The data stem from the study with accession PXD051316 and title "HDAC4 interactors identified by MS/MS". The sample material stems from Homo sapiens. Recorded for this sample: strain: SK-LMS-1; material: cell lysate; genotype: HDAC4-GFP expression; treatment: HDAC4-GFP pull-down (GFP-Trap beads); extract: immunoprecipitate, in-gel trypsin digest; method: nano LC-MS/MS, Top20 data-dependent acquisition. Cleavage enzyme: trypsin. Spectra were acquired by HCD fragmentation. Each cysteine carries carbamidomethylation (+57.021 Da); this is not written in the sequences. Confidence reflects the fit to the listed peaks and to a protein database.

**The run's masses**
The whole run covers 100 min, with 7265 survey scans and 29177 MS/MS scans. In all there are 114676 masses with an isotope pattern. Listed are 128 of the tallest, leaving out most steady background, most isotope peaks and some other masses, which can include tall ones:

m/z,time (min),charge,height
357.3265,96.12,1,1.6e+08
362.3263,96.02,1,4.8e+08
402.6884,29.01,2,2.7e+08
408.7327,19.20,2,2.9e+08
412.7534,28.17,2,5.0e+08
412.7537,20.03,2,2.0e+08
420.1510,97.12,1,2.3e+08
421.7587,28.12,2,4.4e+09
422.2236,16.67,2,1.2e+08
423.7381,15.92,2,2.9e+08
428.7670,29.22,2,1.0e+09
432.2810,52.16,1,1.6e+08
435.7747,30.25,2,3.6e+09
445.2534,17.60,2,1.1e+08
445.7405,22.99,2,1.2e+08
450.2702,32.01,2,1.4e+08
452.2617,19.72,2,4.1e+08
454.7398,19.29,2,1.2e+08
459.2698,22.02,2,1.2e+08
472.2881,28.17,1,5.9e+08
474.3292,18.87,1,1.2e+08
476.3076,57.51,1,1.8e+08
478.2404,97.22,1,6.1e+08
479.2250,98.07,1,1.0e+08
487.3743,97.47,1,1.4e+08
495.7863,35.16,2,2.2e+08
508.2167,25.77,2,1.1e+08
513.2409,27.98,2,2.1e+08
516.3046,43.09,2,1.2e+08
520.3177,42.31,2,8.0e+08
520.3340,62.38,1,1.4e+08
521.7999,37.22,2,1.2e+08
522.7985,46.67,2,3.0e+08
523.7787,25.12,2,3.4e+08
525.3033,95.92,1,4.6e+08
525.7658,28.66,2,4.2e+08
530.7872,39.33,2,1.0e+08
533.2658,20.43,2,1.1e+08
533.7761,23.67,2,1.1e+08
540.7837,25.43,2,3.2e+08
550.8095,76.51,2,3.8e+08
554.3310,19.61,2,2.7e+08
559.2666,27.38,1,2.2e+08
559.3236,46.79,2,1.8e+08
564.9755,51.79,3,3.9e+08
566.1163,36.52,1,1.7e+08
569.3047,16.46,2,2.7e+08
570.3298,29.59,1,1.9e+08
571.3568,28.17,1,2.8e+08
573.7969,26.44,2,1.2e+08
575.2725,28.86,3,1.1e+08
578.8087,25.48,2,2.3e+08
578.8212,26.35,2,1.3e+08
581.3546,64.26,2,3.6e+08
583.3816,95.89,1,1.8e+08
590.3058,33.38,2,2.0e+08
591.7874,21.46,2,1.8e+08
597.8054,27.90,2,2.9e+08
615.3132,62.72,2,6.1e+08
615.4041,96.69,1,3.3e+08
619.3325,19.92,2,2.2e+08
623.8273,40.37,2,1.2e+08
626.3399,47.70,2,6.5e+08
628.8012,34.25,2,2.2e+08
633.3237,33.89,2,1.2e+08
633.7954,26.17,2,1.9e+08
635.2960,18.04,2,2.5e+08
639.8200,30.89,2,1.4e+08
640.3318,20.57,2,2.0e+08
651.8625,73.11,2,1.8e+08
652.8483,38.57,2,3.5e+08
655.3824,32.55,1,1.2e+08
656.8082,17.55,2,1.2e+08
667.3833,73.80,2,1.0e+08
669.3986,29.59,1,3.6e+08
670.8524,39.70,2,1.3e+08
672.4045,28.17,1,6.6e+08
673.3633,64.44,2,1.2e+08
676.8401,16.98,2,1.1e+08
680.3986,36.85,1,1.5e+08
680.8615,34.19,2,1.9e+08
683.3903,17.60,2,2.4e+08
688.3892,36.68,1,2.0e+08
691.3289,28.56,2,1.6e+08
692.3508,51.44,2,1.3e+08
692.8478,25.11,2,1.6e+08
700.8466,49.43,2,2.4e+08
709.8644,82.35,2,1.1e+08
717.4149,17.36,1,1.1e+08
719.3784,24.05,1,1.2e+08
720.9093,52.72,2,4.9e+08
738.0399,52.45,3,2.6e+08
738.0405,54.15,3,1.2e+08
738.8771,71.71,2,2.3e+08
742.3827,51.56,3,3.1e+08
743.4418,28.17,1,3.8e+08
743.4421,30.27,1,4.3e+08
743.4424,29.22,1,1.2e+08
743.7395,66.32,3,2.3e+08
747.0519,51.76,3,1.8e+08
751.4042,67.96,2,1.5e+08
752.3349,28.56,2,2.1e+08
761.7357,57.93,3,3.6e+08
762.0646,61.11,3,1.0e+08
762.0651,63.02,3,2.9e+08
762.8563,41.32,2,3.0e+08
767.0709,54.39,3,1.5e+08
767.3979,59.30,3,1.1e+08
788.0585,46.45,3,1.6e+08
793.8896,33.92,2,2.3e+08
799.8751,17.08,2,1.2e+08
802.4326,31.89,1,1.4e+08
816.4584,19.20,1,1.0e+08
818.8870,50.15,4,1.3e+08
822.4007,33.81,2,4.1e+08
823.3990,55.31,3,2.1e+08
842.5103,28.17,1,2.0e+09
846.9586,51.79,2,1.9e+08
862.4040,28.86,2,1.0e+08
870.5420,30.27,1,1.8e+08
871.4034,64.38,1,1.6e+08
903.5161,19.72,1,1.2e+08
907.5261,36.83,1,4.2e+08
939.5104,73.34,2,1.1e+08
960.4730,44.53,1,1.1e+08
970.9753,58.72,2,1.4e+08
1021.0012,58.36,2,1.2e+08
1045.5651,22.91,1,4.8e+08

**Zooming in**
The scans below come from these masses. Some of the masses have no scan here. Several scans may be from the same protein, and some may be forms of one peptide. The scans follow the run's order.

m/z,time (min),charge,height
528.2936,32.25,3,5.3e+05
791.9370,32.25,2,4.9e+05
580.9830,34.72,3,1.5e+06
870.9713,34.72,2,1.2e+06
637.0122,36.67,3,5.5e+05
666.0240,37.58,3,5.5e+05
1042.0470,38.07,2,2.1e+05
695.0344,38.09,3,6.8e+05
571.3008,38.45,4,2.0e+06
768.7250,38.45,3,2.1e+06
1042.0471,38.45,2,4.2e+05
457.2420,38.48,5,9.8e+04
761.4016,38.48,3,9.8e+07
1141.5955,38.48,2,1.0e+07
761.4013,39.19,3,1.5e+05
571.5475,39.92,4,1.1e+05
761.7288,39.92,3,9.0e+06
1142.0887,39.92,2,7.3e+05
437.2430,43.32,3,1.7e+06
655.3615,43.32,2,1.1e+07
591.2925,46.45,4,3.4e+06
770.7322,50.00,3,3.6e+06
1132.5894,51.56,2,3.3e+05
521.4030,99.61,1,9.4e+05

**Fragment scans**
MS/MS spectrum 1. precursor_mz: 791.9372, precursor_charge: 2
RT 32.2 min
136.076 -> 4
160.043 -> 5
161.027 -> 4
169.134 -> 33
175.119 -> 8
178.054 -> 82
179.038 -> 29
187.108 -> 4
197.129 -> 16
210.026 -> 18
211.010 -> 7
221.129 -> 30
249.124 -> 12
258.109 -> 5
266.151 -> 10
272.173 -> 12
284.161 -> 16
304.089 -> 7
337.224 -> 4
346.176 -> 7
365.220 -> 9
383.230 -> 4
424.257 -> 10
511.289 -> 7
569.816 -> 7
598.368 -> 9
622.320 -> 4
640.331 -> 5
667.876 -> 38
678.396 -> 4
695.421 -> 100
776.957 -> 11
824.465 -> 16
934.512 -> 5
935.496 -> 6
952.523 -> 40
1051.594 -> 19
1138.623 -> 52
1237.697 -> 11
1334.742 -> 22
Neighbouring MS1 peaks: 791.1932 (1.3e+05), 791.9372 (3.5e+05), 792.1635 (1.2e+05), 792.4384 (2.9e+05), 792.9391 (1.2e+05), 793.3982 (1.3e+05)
Proposed peptide: TFPVSVQEPPTKPR (prob. 0.99)
Peak annotations:
175.119 y1 +R
272.173 y2 +P
598.368 y5 +PTK
695.421 y6 +P
824.465 y7 +E
952.523 y8 +Q
1051.594 y9 +V
1138.623 y10 +S
569.816 y10++
1237.697 y11 +V
1334.742 y12 +P
667.876 y12++
249.124 b2 +TF
346.176 b3 +P
678.396 y6-NH3
934.512 y8-H2O
935.496 y8-NH3
221.129 a2
169.134 PV-CO internal
187.108 VS internal
197.129 PV internal
258.109 QE internal
266.151 PVS-H2O internal
284.161 PVS internal
383.230 PVSV internal
424.257 PPTK internal
511.289 PVSVQ internal
640.331 PVSVQE internal

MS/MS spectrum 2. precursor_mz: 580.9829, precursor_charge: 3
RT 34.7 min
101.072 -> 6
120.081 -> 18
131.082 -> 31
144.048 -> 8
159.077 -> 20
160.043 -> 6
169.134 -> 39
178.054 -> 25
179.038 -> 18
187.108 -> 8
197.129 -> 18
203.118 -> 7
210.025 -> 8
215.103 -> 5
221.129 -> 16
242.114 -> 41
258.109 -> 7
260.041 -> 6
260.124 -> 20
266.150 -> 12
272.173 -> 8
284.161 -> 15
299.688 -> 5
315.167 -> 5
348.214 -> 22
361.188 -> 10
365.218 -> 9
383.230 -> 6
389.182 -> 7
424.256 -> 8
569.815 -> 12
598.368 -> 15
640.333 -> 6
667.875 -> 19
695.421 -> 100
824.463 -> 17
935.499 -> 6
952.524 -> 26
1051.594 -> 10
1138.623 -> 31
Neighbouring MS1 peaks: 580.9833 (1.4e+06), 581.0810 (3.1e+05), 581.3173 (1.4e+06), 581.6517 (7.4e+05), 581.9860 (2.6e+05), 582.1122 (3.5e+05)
Compared with scan 1, the neutral mass is about 158.07 Da heavier. Recurring here: that scan's y5, y6, y7, y8, y9, y10, y10++ and y12++.
Proposed peptide: SATFPVSVQEPPTKPR (prob. 0.99)
Peak annotations:
272.173 y2 +PR
598.368 y5 +PTK
299.688 y5++
695.421 y6 +P
348.214 y6++
824.463 y7 +E
952.524 y8 +Q
1051.594 y9 +V
1138.623 y10 +S
569.815 y10++
667.875 y12++ +PV
159.077 b2 +SA
260.124 b3 +T
935.499 y8-NH3
242.114 b3-H2O
389.182 b4-H2O
131.082 a2
169.134 PV-CO internal
187.108 VS internal
197.129 PV internal
258.109 QE internal
266.150 PVS-H2O internal
284.161 PVS internal
315.167 SVQ internal
383.230 PVSV internal
424.256 PPTK internal
640.333 PVSVQE internal
101.072 Imm-Q
120.081 Imm-F

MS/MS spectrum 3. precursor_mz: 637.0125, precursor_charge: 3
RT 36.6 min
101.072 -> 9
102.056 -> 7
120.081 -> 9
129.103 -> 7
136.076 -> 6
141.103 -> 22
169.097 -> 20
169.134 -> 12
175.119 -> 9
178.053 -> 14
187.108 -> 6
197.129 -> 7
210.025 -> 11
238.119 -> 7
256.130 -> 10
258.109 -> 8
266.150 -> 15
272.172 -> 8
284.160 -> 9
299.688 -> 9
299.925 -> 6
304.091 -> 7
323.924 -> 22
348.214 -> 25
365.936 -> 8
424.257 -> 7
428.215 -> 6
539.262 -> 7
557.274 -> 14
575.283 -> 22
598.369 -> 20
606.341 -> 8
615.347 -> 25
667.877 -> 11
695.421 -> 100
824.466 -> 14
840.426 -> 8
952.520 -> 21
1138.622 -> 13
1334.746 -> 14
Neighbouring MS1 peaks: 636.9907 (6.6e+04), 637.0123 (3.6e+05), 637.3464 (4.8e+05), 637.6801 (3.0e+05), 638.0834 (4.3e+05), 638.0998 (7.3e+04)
Compared with scan 2, this peptide measures about 168.09 Da heavier. Recurring here: that scan's y5, y5++, y6, y6++, y7, y8, y10 and y12++. Moved by the same mass: scan 2's b3 to 428.215 (b5 here).
Proposed peptide: PASATFPVSVQEPPTKPR (prob. 0.99)
Peak annotations:
175.119 y1 +R
272.172 y2 +P
598.369 y5 +PTK
299.688 y5++
695.421 y6 +P
348.214 y6++
824.466 y7 +E
952.520 y8 +Q
1138.622 y10 +SV
1334.746 y12 +PV
667.877 y12++
169.097 b2 +PA
256.130 b3 +S
428.215 b5 +AT
575.283 b6 +F
238.119 b3-H2O
557.274 b6-H2O
840.426 b9-H2O
141.103 a2
169.134 PV-CO internal
187.108 VS internal
197.129 PV internal
258.109 QE internal
266.150 PVS-H2O internal
284.160 PVS internal
424.257 PPTK internal
101.072 Imm-Q
102.056 Imm-E
120.081 Imm-F

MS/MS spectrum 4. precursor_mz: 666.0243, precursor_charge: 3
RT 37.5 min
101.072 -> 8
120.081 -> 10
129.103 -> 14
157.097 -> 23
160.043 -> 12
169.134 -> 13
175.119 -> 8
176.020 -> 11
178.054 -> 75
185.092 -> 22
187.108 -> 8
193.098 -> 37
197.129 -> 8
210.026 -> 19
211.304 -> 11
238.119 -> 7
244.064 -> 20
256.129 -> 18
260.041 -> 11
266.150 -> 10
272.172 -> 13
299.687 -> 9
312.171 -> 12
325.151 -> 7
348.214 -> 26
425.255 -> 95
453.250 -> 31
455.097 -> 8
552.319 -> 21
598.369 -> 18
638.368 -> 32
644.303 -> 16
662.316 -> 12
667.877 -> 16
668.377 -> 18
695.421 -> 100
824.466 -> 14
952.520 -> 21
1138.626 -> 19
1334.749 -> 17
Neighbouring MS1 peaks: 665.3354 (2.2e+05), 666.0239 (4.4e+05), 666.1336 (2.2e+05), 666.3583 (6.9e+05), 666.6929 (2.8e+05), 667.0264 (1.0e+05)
Compared with scan 3, the neutral mass is about 87.04 Da heavier. Shared peaks include scan 3's y5++, y6, y6++, y7, y8, y10, y12 and y12++. Shifted by that mass: that scan's b2 to 256.129 (b3 here), b6 to 662.316 (b7 here).
Proposed peptide: SPASATFPVSVQEPPTKPR (prob. 0.99)
Peak annotations:
175.119 y1 +R
272.172 y2 +P
598.369 y5 +PTK
299.687 y5++
695.421 y6 +P
348.214 y6++
824.466 y7 +E
952.520 y8 +Q
1138.626 y10 +SV
1334.749 y12 +PV
667.877 y12++
185.092 b2 +SP
256.129 b3 +A
662.316 b7
238.119 b3-H2O
325.151 b4-H2O
644.303 b7-H2O
157.097 a2
169.134 PV-CO internal
187.108 VS internal
197.129 PV internal
101.072 Imm-Q
120.081 Imm-F
668.377 y12++ isotope

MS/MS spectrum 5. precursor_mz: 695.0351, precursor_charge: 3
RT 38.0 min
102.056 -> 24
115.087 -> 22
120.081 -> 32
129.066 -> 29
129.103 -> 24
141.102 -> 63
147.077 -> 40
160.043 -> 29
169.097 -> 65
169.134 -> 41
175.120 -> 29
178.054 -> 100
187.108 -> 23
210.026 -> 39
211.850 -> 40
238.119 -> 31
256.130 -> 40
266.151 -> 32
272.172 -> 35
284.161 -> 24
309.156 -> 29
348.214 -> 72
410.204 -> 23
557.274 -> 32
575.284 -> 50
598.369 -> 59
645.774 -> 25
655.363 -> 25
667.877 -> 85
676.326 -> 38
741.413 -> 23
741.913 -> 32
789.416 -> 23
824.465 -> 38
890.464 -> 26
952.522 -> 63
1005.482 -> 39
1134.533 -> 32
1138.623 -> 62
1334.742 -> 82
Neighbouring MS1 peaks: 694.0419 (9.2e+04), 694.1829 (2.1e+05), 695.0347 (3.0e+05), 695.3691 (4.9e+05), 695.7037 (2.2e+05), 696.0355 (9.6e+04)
Compared with scan 4, the neutral mass is about 87.03 Da heavier. Shared peaks include that scan's y2, y5, y6++, y7, y8, y10, y12 and y12++.
Proposed peptide: SSPASATFPVSVQEPPTKPR (prob. 0.90)
Peak annotations:
175.120 y1 +R
272.172 y2 +P
598.369 y5 +PTK
348.214 y6++ +P
824.465 y7 +E
952.522 y8 +Q
1138.623 y10 +SV
1334.742 y12 +PV
667.877 y12++
741.413 y13++ +F
147.077 a2
238.119 SPA-H2O internal
256.130 SPA internal
266.151 PVS-H2O internal
284.161 PVS internal
575.284 PASATF internal
102.056 Imm-E
120.081 Imm-F
741.913 y13++ isotope

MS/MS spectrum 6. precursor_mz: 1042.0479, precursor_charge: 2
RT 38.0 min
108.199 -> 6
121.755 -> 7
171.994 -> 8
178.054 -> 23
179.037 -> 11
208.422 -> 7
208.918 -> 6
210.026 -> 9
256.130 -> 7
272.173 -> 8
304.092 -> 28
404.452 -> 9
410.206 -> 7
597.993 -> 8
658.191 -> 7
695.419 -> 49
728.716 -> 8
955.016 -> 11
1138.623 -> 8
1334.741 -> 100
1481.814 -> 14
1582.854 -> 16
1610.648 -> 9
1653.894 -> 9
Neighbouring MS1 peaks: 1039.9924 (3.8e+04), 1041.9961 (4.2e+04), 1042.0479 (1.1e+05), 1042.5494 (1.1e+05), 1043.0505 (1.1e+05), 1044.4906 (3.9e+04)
Same neutral mass as scan 5, in a different charge state and at about the same time. Recurring here: that scan's y2, y10 and y12.
Proposed peptide: SSPASATFPVSVQEPPTKPR (prob. 0.90)
Peak annotations:
272.173 y2 +PR
695.419 y6
1138.623 y10
1334.741 y12 +PV
1481.814 y13 +F
1582.854 y14 +T
1653.894 y15 +A
955.016 y18++ +PAS
256.130 SPA internal

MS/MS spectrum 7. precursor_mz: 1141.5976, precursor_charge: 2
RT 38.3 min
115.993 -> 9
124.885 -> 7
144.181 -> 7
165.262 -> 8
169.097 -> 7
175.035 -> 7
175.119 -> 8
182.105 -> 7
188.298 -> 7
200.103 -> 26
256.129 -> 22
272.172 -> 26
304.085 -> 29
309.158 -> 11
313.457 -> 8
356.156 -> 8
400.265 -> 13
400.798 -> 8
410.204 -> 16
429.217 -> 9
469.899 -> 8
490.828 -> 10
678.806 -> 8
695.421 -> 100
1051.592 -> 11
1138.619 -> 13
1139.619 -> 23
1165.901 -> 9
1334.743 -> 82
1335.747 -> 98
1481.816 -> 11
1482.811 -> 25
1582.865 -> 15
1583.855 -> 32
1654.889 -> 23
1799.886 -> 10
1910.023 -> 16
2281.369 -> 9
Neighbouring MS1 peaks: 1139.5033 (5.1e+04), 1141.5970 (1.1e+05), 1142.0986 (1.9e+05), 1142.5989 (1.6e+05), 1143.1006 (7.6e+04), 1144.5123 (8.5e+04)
Relative to scan 5, the neutral mass is about 199.10 Da heavier. Shared peaks include that scan's y1, y2, y10 and y12.
Proposed peptide: AQSSPASATFPVSVQEPPTKPR (prob. 0.90)
Peak annotations:
175.119 y1 +R
272.172 y2 +P
400.265 y3 +K
695.421 y6 +PPT
1051.592 y9 +VQE
1138.619 y10 +S
1334.743 y12 +PV
1481.816 y13 +F
1582.865 y14 +T
200.103 b2 +AQ
356.156 b4-H2O
169.097 PA internal
256.129 SPA internal
1335.747 y12 isotope

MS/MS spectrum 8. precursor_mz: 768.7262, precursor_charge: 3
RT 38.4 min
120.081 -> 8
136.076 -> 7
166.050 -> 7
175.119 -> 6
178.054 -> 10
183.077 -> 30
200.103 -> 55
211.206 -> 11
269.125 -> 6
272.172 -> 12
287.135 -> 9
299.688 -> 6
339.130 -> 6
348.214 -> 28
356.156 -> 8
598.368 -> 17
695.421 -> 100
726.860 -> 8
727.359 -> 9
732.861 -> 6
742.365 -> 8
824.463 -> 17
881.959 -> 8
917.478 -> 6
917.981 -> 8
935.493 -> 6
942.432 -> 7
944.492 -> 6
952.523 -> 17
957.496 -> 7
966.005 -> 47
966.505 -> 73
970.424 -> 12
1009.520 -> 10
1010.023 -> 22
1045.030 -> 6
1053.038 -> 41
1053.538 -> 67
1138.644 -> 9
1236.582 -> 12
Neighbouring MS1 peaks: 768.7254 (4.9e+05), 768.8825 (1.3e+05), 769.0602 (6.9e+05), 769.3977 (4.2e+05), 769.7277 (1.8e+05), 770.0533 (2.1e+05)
Proposed peptide: unassigned

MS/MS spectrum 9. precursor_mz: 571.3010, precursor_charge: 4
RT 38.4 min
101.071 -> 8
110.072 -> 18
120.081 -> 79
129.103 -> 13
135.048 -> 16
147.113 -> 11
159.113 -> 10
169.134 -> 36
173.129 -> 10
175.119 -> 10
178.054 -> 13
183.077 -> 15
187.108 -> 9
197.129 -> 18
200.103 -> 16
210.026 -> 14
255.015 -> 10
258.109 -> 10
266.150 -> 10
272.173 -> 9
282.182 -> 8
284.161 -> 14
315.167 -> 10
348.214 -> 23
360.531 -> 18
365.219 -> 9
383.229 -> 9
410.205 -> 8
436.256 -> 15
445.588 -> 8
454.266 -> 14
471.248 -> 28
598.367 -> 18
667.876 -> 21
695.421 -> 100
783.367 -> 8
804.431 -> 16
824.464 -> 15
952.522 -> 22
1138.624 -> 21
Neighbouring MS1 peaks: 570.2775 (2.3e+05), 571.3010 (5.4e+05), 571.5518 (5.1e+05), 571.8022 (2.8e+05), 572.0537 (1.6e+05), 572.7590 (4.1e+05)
Same neutral mass as scan 7, in a different charge state and at about the same time. Shared peaks include scan 7's b2, y1, y2, y6 and y10.
Proposed peptide: AQSSPASATFPVSVQEPPTKPR (prob. 0.90)
Peak annotations:
175.119 y1 +R
272.173 y2 +P
598.367 y5 +PTK
695.421 y6 +P
348.214 y6++
824.464 y7 +E
952.522 y8 +Q
1138.624 y10 +SV
667.876 y12++ +PV
445.588 y12+++
200.103 b2 +AQ
183.077 b2-NH3
783.367 b9-H2O
159.113 VS-CO internal
169.134 PV-CO internal
187.108 VS internal
197.129 PV internal
258.109 QE internal
266.150 PVS-H2O internal
284.161 PVS internal
315.167 SVQ internal
383.229 PVSV internal
101.071 Imm-Q
120.081 Imm-F

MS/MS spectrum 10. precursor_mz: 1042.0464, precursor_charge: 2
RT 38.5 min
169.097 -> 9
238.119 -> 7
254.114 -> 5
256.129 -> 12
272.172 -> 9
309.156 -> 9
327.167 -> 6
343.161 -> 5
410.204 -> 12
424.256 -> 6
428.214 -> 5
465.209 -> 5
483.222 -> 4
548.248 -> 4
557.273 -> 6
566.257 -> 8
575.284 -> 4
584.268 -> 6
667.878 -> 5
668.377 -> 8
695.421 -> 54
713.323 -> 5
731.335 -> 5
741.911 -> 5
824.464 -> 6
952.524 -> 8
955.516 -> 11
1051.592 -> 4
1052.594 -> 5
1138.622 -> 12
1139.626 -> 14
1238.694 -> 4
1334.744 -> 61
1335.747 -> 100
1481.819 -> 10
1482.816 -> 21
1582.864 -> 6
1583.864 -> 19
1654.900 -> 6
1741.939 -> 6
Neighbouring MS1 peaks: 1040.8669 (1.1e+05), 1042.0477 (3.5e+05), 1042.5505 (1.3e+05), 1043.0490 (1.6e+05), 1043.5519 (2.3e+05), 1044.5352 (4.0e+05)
Same precursor as scan 6. Recurring here: that scan's y2, y6, y10, y12, y13 and y14.
Proposed peptide: SSPASATFPVSVQEPPTKPR (prob. 0.99)
Peak annotations:
272.172 y2 +PR
695.421 y6
824.464 y7 +E
952.524 y8 +Q
1051.592 y9 +V
1138.622 y10 +S
1334.744 y12 +PV
667.878 y12++
1481.819 y13 +F
1582.864 y14 +T
343.161 b4
254.114 b3-H2O
483.222 b6-H2O
584.268 b7-H2O
731.335 b8-H2O
169.097 PA internal
238.119 SPA-H2O internal
256.129 SPA internal
327.167 PASA internal
424.256 PPTK internal
428.214 PASAT internal
575.284 PASATF internal
1052.594 y9 isotope
1139.626 y10 isotope

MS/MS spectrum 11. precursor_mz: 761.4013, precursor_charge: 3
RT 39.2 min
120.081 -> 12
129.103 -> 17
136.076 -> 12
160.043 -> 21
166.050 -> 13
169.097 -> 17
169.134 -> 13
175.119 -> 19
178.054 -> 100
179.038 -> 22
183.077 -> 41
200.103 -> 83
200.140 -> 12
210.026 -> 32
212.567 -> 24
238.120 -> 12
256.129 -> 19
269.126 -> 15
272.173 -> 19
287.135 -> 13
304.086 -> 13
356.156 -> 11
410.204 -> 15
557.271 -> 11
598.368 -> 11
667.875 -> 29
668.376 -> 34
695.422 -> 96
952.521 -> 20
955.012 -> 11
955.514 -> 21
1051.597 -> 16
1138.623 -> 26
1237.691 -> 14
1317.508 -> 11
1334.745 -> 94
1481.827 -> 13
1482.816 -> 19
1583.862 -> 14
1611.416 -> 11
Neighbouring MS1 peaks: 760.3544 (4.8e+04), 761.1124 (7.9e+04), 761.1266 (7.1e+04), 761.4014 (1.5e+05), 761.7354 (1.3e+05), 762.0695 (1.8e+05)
Same neutral mass as scan 7, in a different charge state. The peaks in common include scan 7's b2, y1, y2, y6, y9, y10 and y12.
Proposed peptide: AQSSPASATFPVSVQEPPTKPR (prob. 0.99)
Peak annotations:
175.119 y1 +R
272.173 y2 +P
598.368 y5 +PTK
695.422 y6 +P
952.521 y8 +QE
1051.597 y9 +V
1138.623 y10 +S
1237.691 y11 +V
1334.745 y12 +P
667.875 y12++
955.012 y18++
200.103 b2 +AQ
287.135 b3 +S
183.077 b2-NH3
269.126 b3-H2O
356.156 b4-H2O
169.097 PA internal
238.120 SPA-H2O internal
256.129 SPA internal
120.081 Imm-F
668.376 y12++ isotope
955.514 y18++ isotope

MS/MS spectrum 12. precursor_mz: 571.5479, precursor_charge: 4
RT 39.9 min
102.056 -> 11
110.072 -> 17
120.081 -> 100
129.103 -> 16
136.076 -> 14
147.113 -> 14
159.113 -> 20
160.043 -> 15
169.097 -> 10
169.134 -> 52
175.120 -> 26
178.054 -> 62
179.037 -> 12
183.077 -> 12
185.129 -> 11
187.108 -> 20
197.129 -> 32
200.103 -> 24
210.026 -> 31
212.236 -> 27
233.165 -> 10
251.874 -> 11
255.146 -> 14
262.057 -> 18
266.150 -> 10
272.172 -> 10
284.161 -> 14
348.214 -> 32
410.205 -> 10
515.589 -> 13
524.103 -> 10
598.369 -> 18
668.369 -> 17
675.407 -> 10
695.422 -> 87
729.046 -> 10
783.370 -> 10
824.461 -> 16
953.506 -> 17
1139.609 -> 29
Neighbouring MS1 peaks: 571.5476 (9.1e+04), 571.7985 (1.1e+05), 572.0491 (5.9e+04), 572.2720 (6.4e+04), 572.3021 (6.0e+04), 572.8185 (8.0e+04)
Against scan 11, this peptide measures about 0.98 Da heavier. The peaks in common include scan 11's b2, y1, y2, y5 and y6. Moved by the same mass, divided by the ion's charge: scan 11's y8 to 953.506, y10 to 1139.609, y12++ to 668.369.
Proposed peptide: AQSSPASATFPVSVQ[Deamidated]EPPTKPR (prob. 0.90)
Peak annotations:
175.120 y1 +R
272.172 y2 +P
598.369 y5 +PTK
695.422 y6 +P
348.214 y6++
824.461 y7 +E
953.506 y8 +Q[Deamidated]
1139.609 y10 +SV
668.369 y12++ +PV
200.103 b2 +AQ
255.146 y2-NH3
183.077 b2-NH3
783.370 b9-H2O
159.113 VS-CO internal
169.097 PA internal
169.134 PV-CO internal
187.108 VS internal
197.129 PV internal
266.150 PVS-H2O internal
284.161 PVS internal
102.056 Imm-E
120.081 Imm-F

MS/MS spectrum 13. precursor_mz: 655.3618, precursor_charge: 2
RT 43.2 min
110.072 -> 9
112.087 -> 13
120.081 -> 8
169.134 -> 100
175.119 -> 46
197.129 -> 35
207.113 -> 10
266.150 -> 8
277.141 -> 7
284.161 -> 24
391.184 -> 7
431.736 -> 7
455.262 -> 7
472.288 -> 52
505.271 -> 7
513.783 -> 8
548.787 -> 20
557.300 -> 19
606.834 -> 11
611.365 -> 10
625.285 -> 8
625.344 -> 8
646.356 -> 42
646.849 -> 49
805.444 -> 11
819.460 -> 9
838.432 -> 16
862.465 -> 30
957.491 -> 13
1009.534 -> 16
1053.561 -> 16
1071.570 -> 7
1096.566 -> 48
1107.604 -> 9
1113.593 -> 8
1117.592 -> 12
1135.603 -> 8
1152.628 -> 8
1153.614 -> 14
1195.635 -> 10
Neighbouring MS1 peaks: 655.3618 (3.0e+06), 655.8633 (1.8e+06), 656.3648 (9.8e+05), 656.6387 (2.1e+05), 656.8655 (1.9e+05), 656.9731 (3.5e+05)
Proposed peptide: PVSFGGHRPLSR (prob. 0.90)
Peak annotations:
175.119 y1 +R
472.288 y4 +PLS
513.783 y9++
1113.593 y10 +S
557.300 y10++
606.834 y11++ +V
197.129 b2 +PV
284.161 b3 +S
838.432 b8
1135.603 b11 +PLS
455.262 y4-NH3
611.365 y5-NH3
805.444 y7-NH3
862.465 y8-NH3
431.736 y8-NH3++
1009.534 y9-NH3
505.271 y9-NH3++
1096.566 y10-NH3
548.787 y10-NH3++
1195.635 y11-NH3
266.150 b3-H2O
1117.592 b11-H2O
169.134 a2
1107.604 a11
646.356 precursor-H2O++
646.849 precursor-NH3++
110.072 Imm-H
112.087 Imm-R-NH3
120.081 Imm-F

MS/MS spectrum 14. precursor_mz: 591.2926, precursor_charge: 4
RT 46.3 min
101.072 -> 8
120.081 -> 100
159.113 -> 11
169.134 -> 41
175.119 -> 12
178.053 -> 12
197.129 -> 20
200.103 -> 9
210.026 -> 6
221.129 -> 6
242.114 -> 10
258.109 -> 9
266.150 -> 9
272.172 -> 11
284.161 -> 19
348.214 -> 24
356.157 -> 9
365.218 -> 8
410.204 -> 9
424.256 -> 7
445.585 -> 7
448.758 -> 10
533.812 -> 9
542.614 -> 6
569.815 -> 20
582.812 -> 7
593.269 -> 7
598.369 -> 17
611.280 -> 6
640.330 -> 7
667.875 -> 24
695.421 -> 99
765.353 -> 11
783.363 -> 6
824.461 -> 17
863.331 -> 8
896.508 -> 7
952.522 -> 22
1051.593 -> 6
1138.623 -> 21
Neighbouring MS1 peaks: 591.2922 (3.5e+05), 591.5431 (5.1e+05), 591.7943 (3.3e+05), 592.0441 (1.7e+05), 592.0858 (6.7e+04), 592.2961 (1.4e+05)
Compared with scan 11, the neutral mass is about 79.96 Da heavier. Shared peaks include scan 11's y1, y2, y5, y6, y8, y9, y10 and y12++.
Proposed peptide: AQSS[Phospho]PASATFPVSVQEPPTKPR (prob. 0.70); or AQS[Phospho]SPASATFPVSVQEPPTKPR (prob. 0.20); or AQSSPAS[Phospho]ATFPVSVQEPPTKPR (prob. 0.10)
Positional isomers that this scan does not fully resolve.
Peak annotations, assuming the first:
175.119 y1 +R
272.172 y2 +P
598.369 y5 +PTK
695.421 y6 +P
348.214 y6++
824.461 y7 +E
952.522 y8 +Q
1051.593 y9 +V
1138.623 y10 +S
569.815 y10++
667.875 y12++ +PV
445.585 y12+++
200.103 b2 +AQ
356.157 b4-H3PO4
611.280 b7-H3PO4
783.363 b9-H3PO4
863.331 b9-H2O
169.134 PV-CO internal
197.129 PV internal
258.109 QE internal
266.150 PVS-H2O internal
284.161 PVS internal
424.256 PPTK internal
640.330 PVSVQE internal
101.072 Imm-Q
120.081 Imm-F

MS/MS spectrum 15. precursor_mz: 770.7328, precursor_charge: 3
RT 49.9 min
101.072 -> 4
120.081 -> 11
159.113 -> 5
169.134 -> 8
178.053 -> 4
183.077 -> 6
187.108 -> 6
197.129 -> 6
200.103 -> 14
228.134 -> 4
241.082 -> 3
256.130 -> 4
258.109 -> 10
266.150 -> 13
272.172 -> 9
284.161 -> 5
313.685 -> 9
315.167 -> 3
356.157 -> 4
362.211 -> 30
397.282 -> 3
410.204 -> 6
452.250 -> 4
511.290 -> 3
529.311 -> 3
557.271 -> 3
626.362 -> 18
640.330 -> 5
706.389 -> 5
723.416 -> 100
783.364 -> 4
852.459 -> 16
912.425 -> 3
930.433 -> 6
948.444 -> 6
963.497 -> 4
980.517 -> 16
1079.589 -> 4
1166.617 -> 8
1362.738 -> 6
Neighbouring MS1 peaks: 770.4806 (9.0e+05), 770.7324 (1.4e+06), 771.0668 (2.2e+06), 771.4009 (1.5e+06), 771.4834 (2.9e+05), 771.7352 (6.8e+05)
Proposed peptide: AQSSPASATFPVSVQEPPTK[Formyl]PR (prob. 0.40); or none of these (prob. 0.60)
Peak annotations:
272.172 y2 +PR
529.311 y4 +TK[Formyl]
626.362 y5 +P
313.685 y5++
723.416 y6 +P
362.211 y6++
852.459 y7 +E
980.517 y8 +Q
1079.589 y9 +V
1166.617 y10 +S
1362.738 y12 +PV
200.103 b2 +AQ
948.444 b10
706.389 y6-NH3
963.497 y8-NH3
183.077 b2-NH3
356.157 b4-H2O
783.364 b9-H2O
930.433 b10-H2O
159.113 VS-CO internal
169.134 PV-CO internal
187.108 VS internal
197.129 PV internal
228.134 VQ internal
256.130 SPA internal
258.109 QE internal
266.150 PVS-H2O internal
284.161 PVS internal
315.167 SVQ internal
452.250 PPTK[Formyl] internal
511.290 PVSVQ internal
640.330 PVSVQE internal
101.072 Imm-Q
120.081 Imm-F

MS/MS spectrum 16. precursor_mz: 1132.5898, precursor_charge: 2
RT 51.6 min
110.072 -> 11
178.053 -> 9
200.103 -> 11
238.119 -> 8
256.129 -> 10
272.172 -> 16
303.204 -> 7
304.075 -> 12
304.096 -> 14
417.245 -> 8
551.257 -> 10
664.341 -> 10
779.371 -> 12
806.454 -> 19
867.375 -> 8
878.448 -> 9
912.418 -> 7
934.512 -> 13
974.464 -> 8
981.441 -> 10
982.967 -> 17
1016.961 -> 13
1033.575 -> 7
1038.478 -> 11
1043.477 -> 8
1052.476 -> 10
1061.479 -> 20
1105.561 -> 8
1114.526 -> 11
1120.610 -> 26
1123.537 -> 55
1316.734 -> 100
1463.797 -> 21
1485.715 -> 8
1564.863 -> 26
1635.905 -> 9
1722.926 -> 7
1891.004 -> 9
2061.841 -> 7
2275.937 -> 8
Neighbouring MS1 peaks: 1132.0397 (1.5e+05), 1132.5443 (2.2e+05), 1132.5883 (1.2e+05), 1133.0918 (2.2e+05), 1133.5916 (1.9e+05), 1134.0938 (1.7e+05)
Proposed peptide: AQSSPASATFPVSVQE[Dehydrated]PPTKPR (prob. 0.45); or AQSSPASATFPVSVQEPPT[Dehydrated]KPR (prob. 0.40); or none of these (prob. 0.15)
Positional isomers that this scan does not fully resolve.
Peak annotations, assuming the first:
272.172 y2 +PR
806.454 y7
934.512 y8 +Q
1033.575 y9 +V
1120.610 y10 +S
1316.734 y12 +PV
1463.797 y13 +F
1564.863 y14 +T
1635.905 y15 +A
1722.926 y16 +S
1891.004 y18 +PA
200.103 b2 +AQ
238.119 SPA-H2O internal
256.129 SPA internal

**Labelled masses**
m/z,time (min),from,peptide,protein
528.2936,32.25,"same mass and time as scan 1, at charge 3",TFPVSVQEPPTKPR,HDAC4
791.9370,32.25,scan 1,TFPVSVQEPPTKPR,HDAC4
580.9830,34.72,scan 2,SATFPVSVQEPPTKPR,HDAC4
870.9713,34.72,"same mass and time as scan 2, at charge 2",SATFPVSVQEPPTKPR,HDAC4
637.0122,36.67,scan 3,PASATFPVSVQEPPTKPR,HDAC4
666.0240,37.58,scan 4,SPASATFPVSVQEPPTKPR,HDAC4
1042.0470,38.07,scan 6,SSPASATFPVSVQEPPTKPR,HDAC4
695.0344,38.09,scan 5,SSPASATFPVSVQEPPTKPR,HDAC4
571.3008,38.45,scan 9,AQSSPASATFPVSVQEPPTKPR,HDAC4
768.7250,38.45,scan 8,unassigned,-
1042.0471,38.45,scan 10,SSPASATFPVSVQEPPTKPR,HDAC4
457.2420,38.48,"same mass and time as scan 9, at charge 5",AQSSPASATFPVSVQEPPTKPR,HDAC4
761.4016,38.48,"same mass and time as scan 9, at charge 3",AQSSPASATFPVSVQEPPTKPR,HDAC4
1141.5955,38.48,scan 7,AQSSPASATFPVSVQEPPTKPR,HDAC4
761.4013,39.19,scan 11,AQSSPASATFPVSVQEPPTKPR,HDAC4
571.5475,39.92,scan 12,AQSSPASATFPVSVQ[Deamidated]EPPTKPR,HDAC4
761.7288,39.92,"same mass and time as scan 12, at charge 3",AQSSPASATFPVSVQ[Deamidated]EPPTKPR,HDAC4
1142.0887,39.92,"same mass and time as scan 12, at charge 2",AQSSPASATFPVSVQ[Deamidated]EPPTKPR,HDAC4
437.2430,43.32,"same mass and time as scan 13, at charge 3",PVSFGGHRPLSR,HDAC4
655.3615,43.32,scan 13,PVSFGGHRPLSR,HDAC4
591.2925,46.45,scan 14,AQSS[Phospho]PASATFPVSVQEPPTKPR (site uncertain),HDAC4
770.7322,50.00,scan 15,AQSSPASATFPVSVQEPPTK[Formyl]PR (only a guess),"HDAC4, if the peptide is right"
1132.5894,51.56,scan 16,AQSSPASATFPVSVQE[Dehydrated]PPTKPR (site uncertain),HDAC4
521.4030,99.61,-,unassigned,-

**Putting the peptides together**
- Scans 1, 2, 3, 4, 5, 6, 7, 9, 10, 11, 12, 13, 14 and 16: 7 peptides of Histone deacetylase 4 (HDAC4, P56524). These scans cover residues 618-651 of its 1084 residues. Scan 15 may belong here too.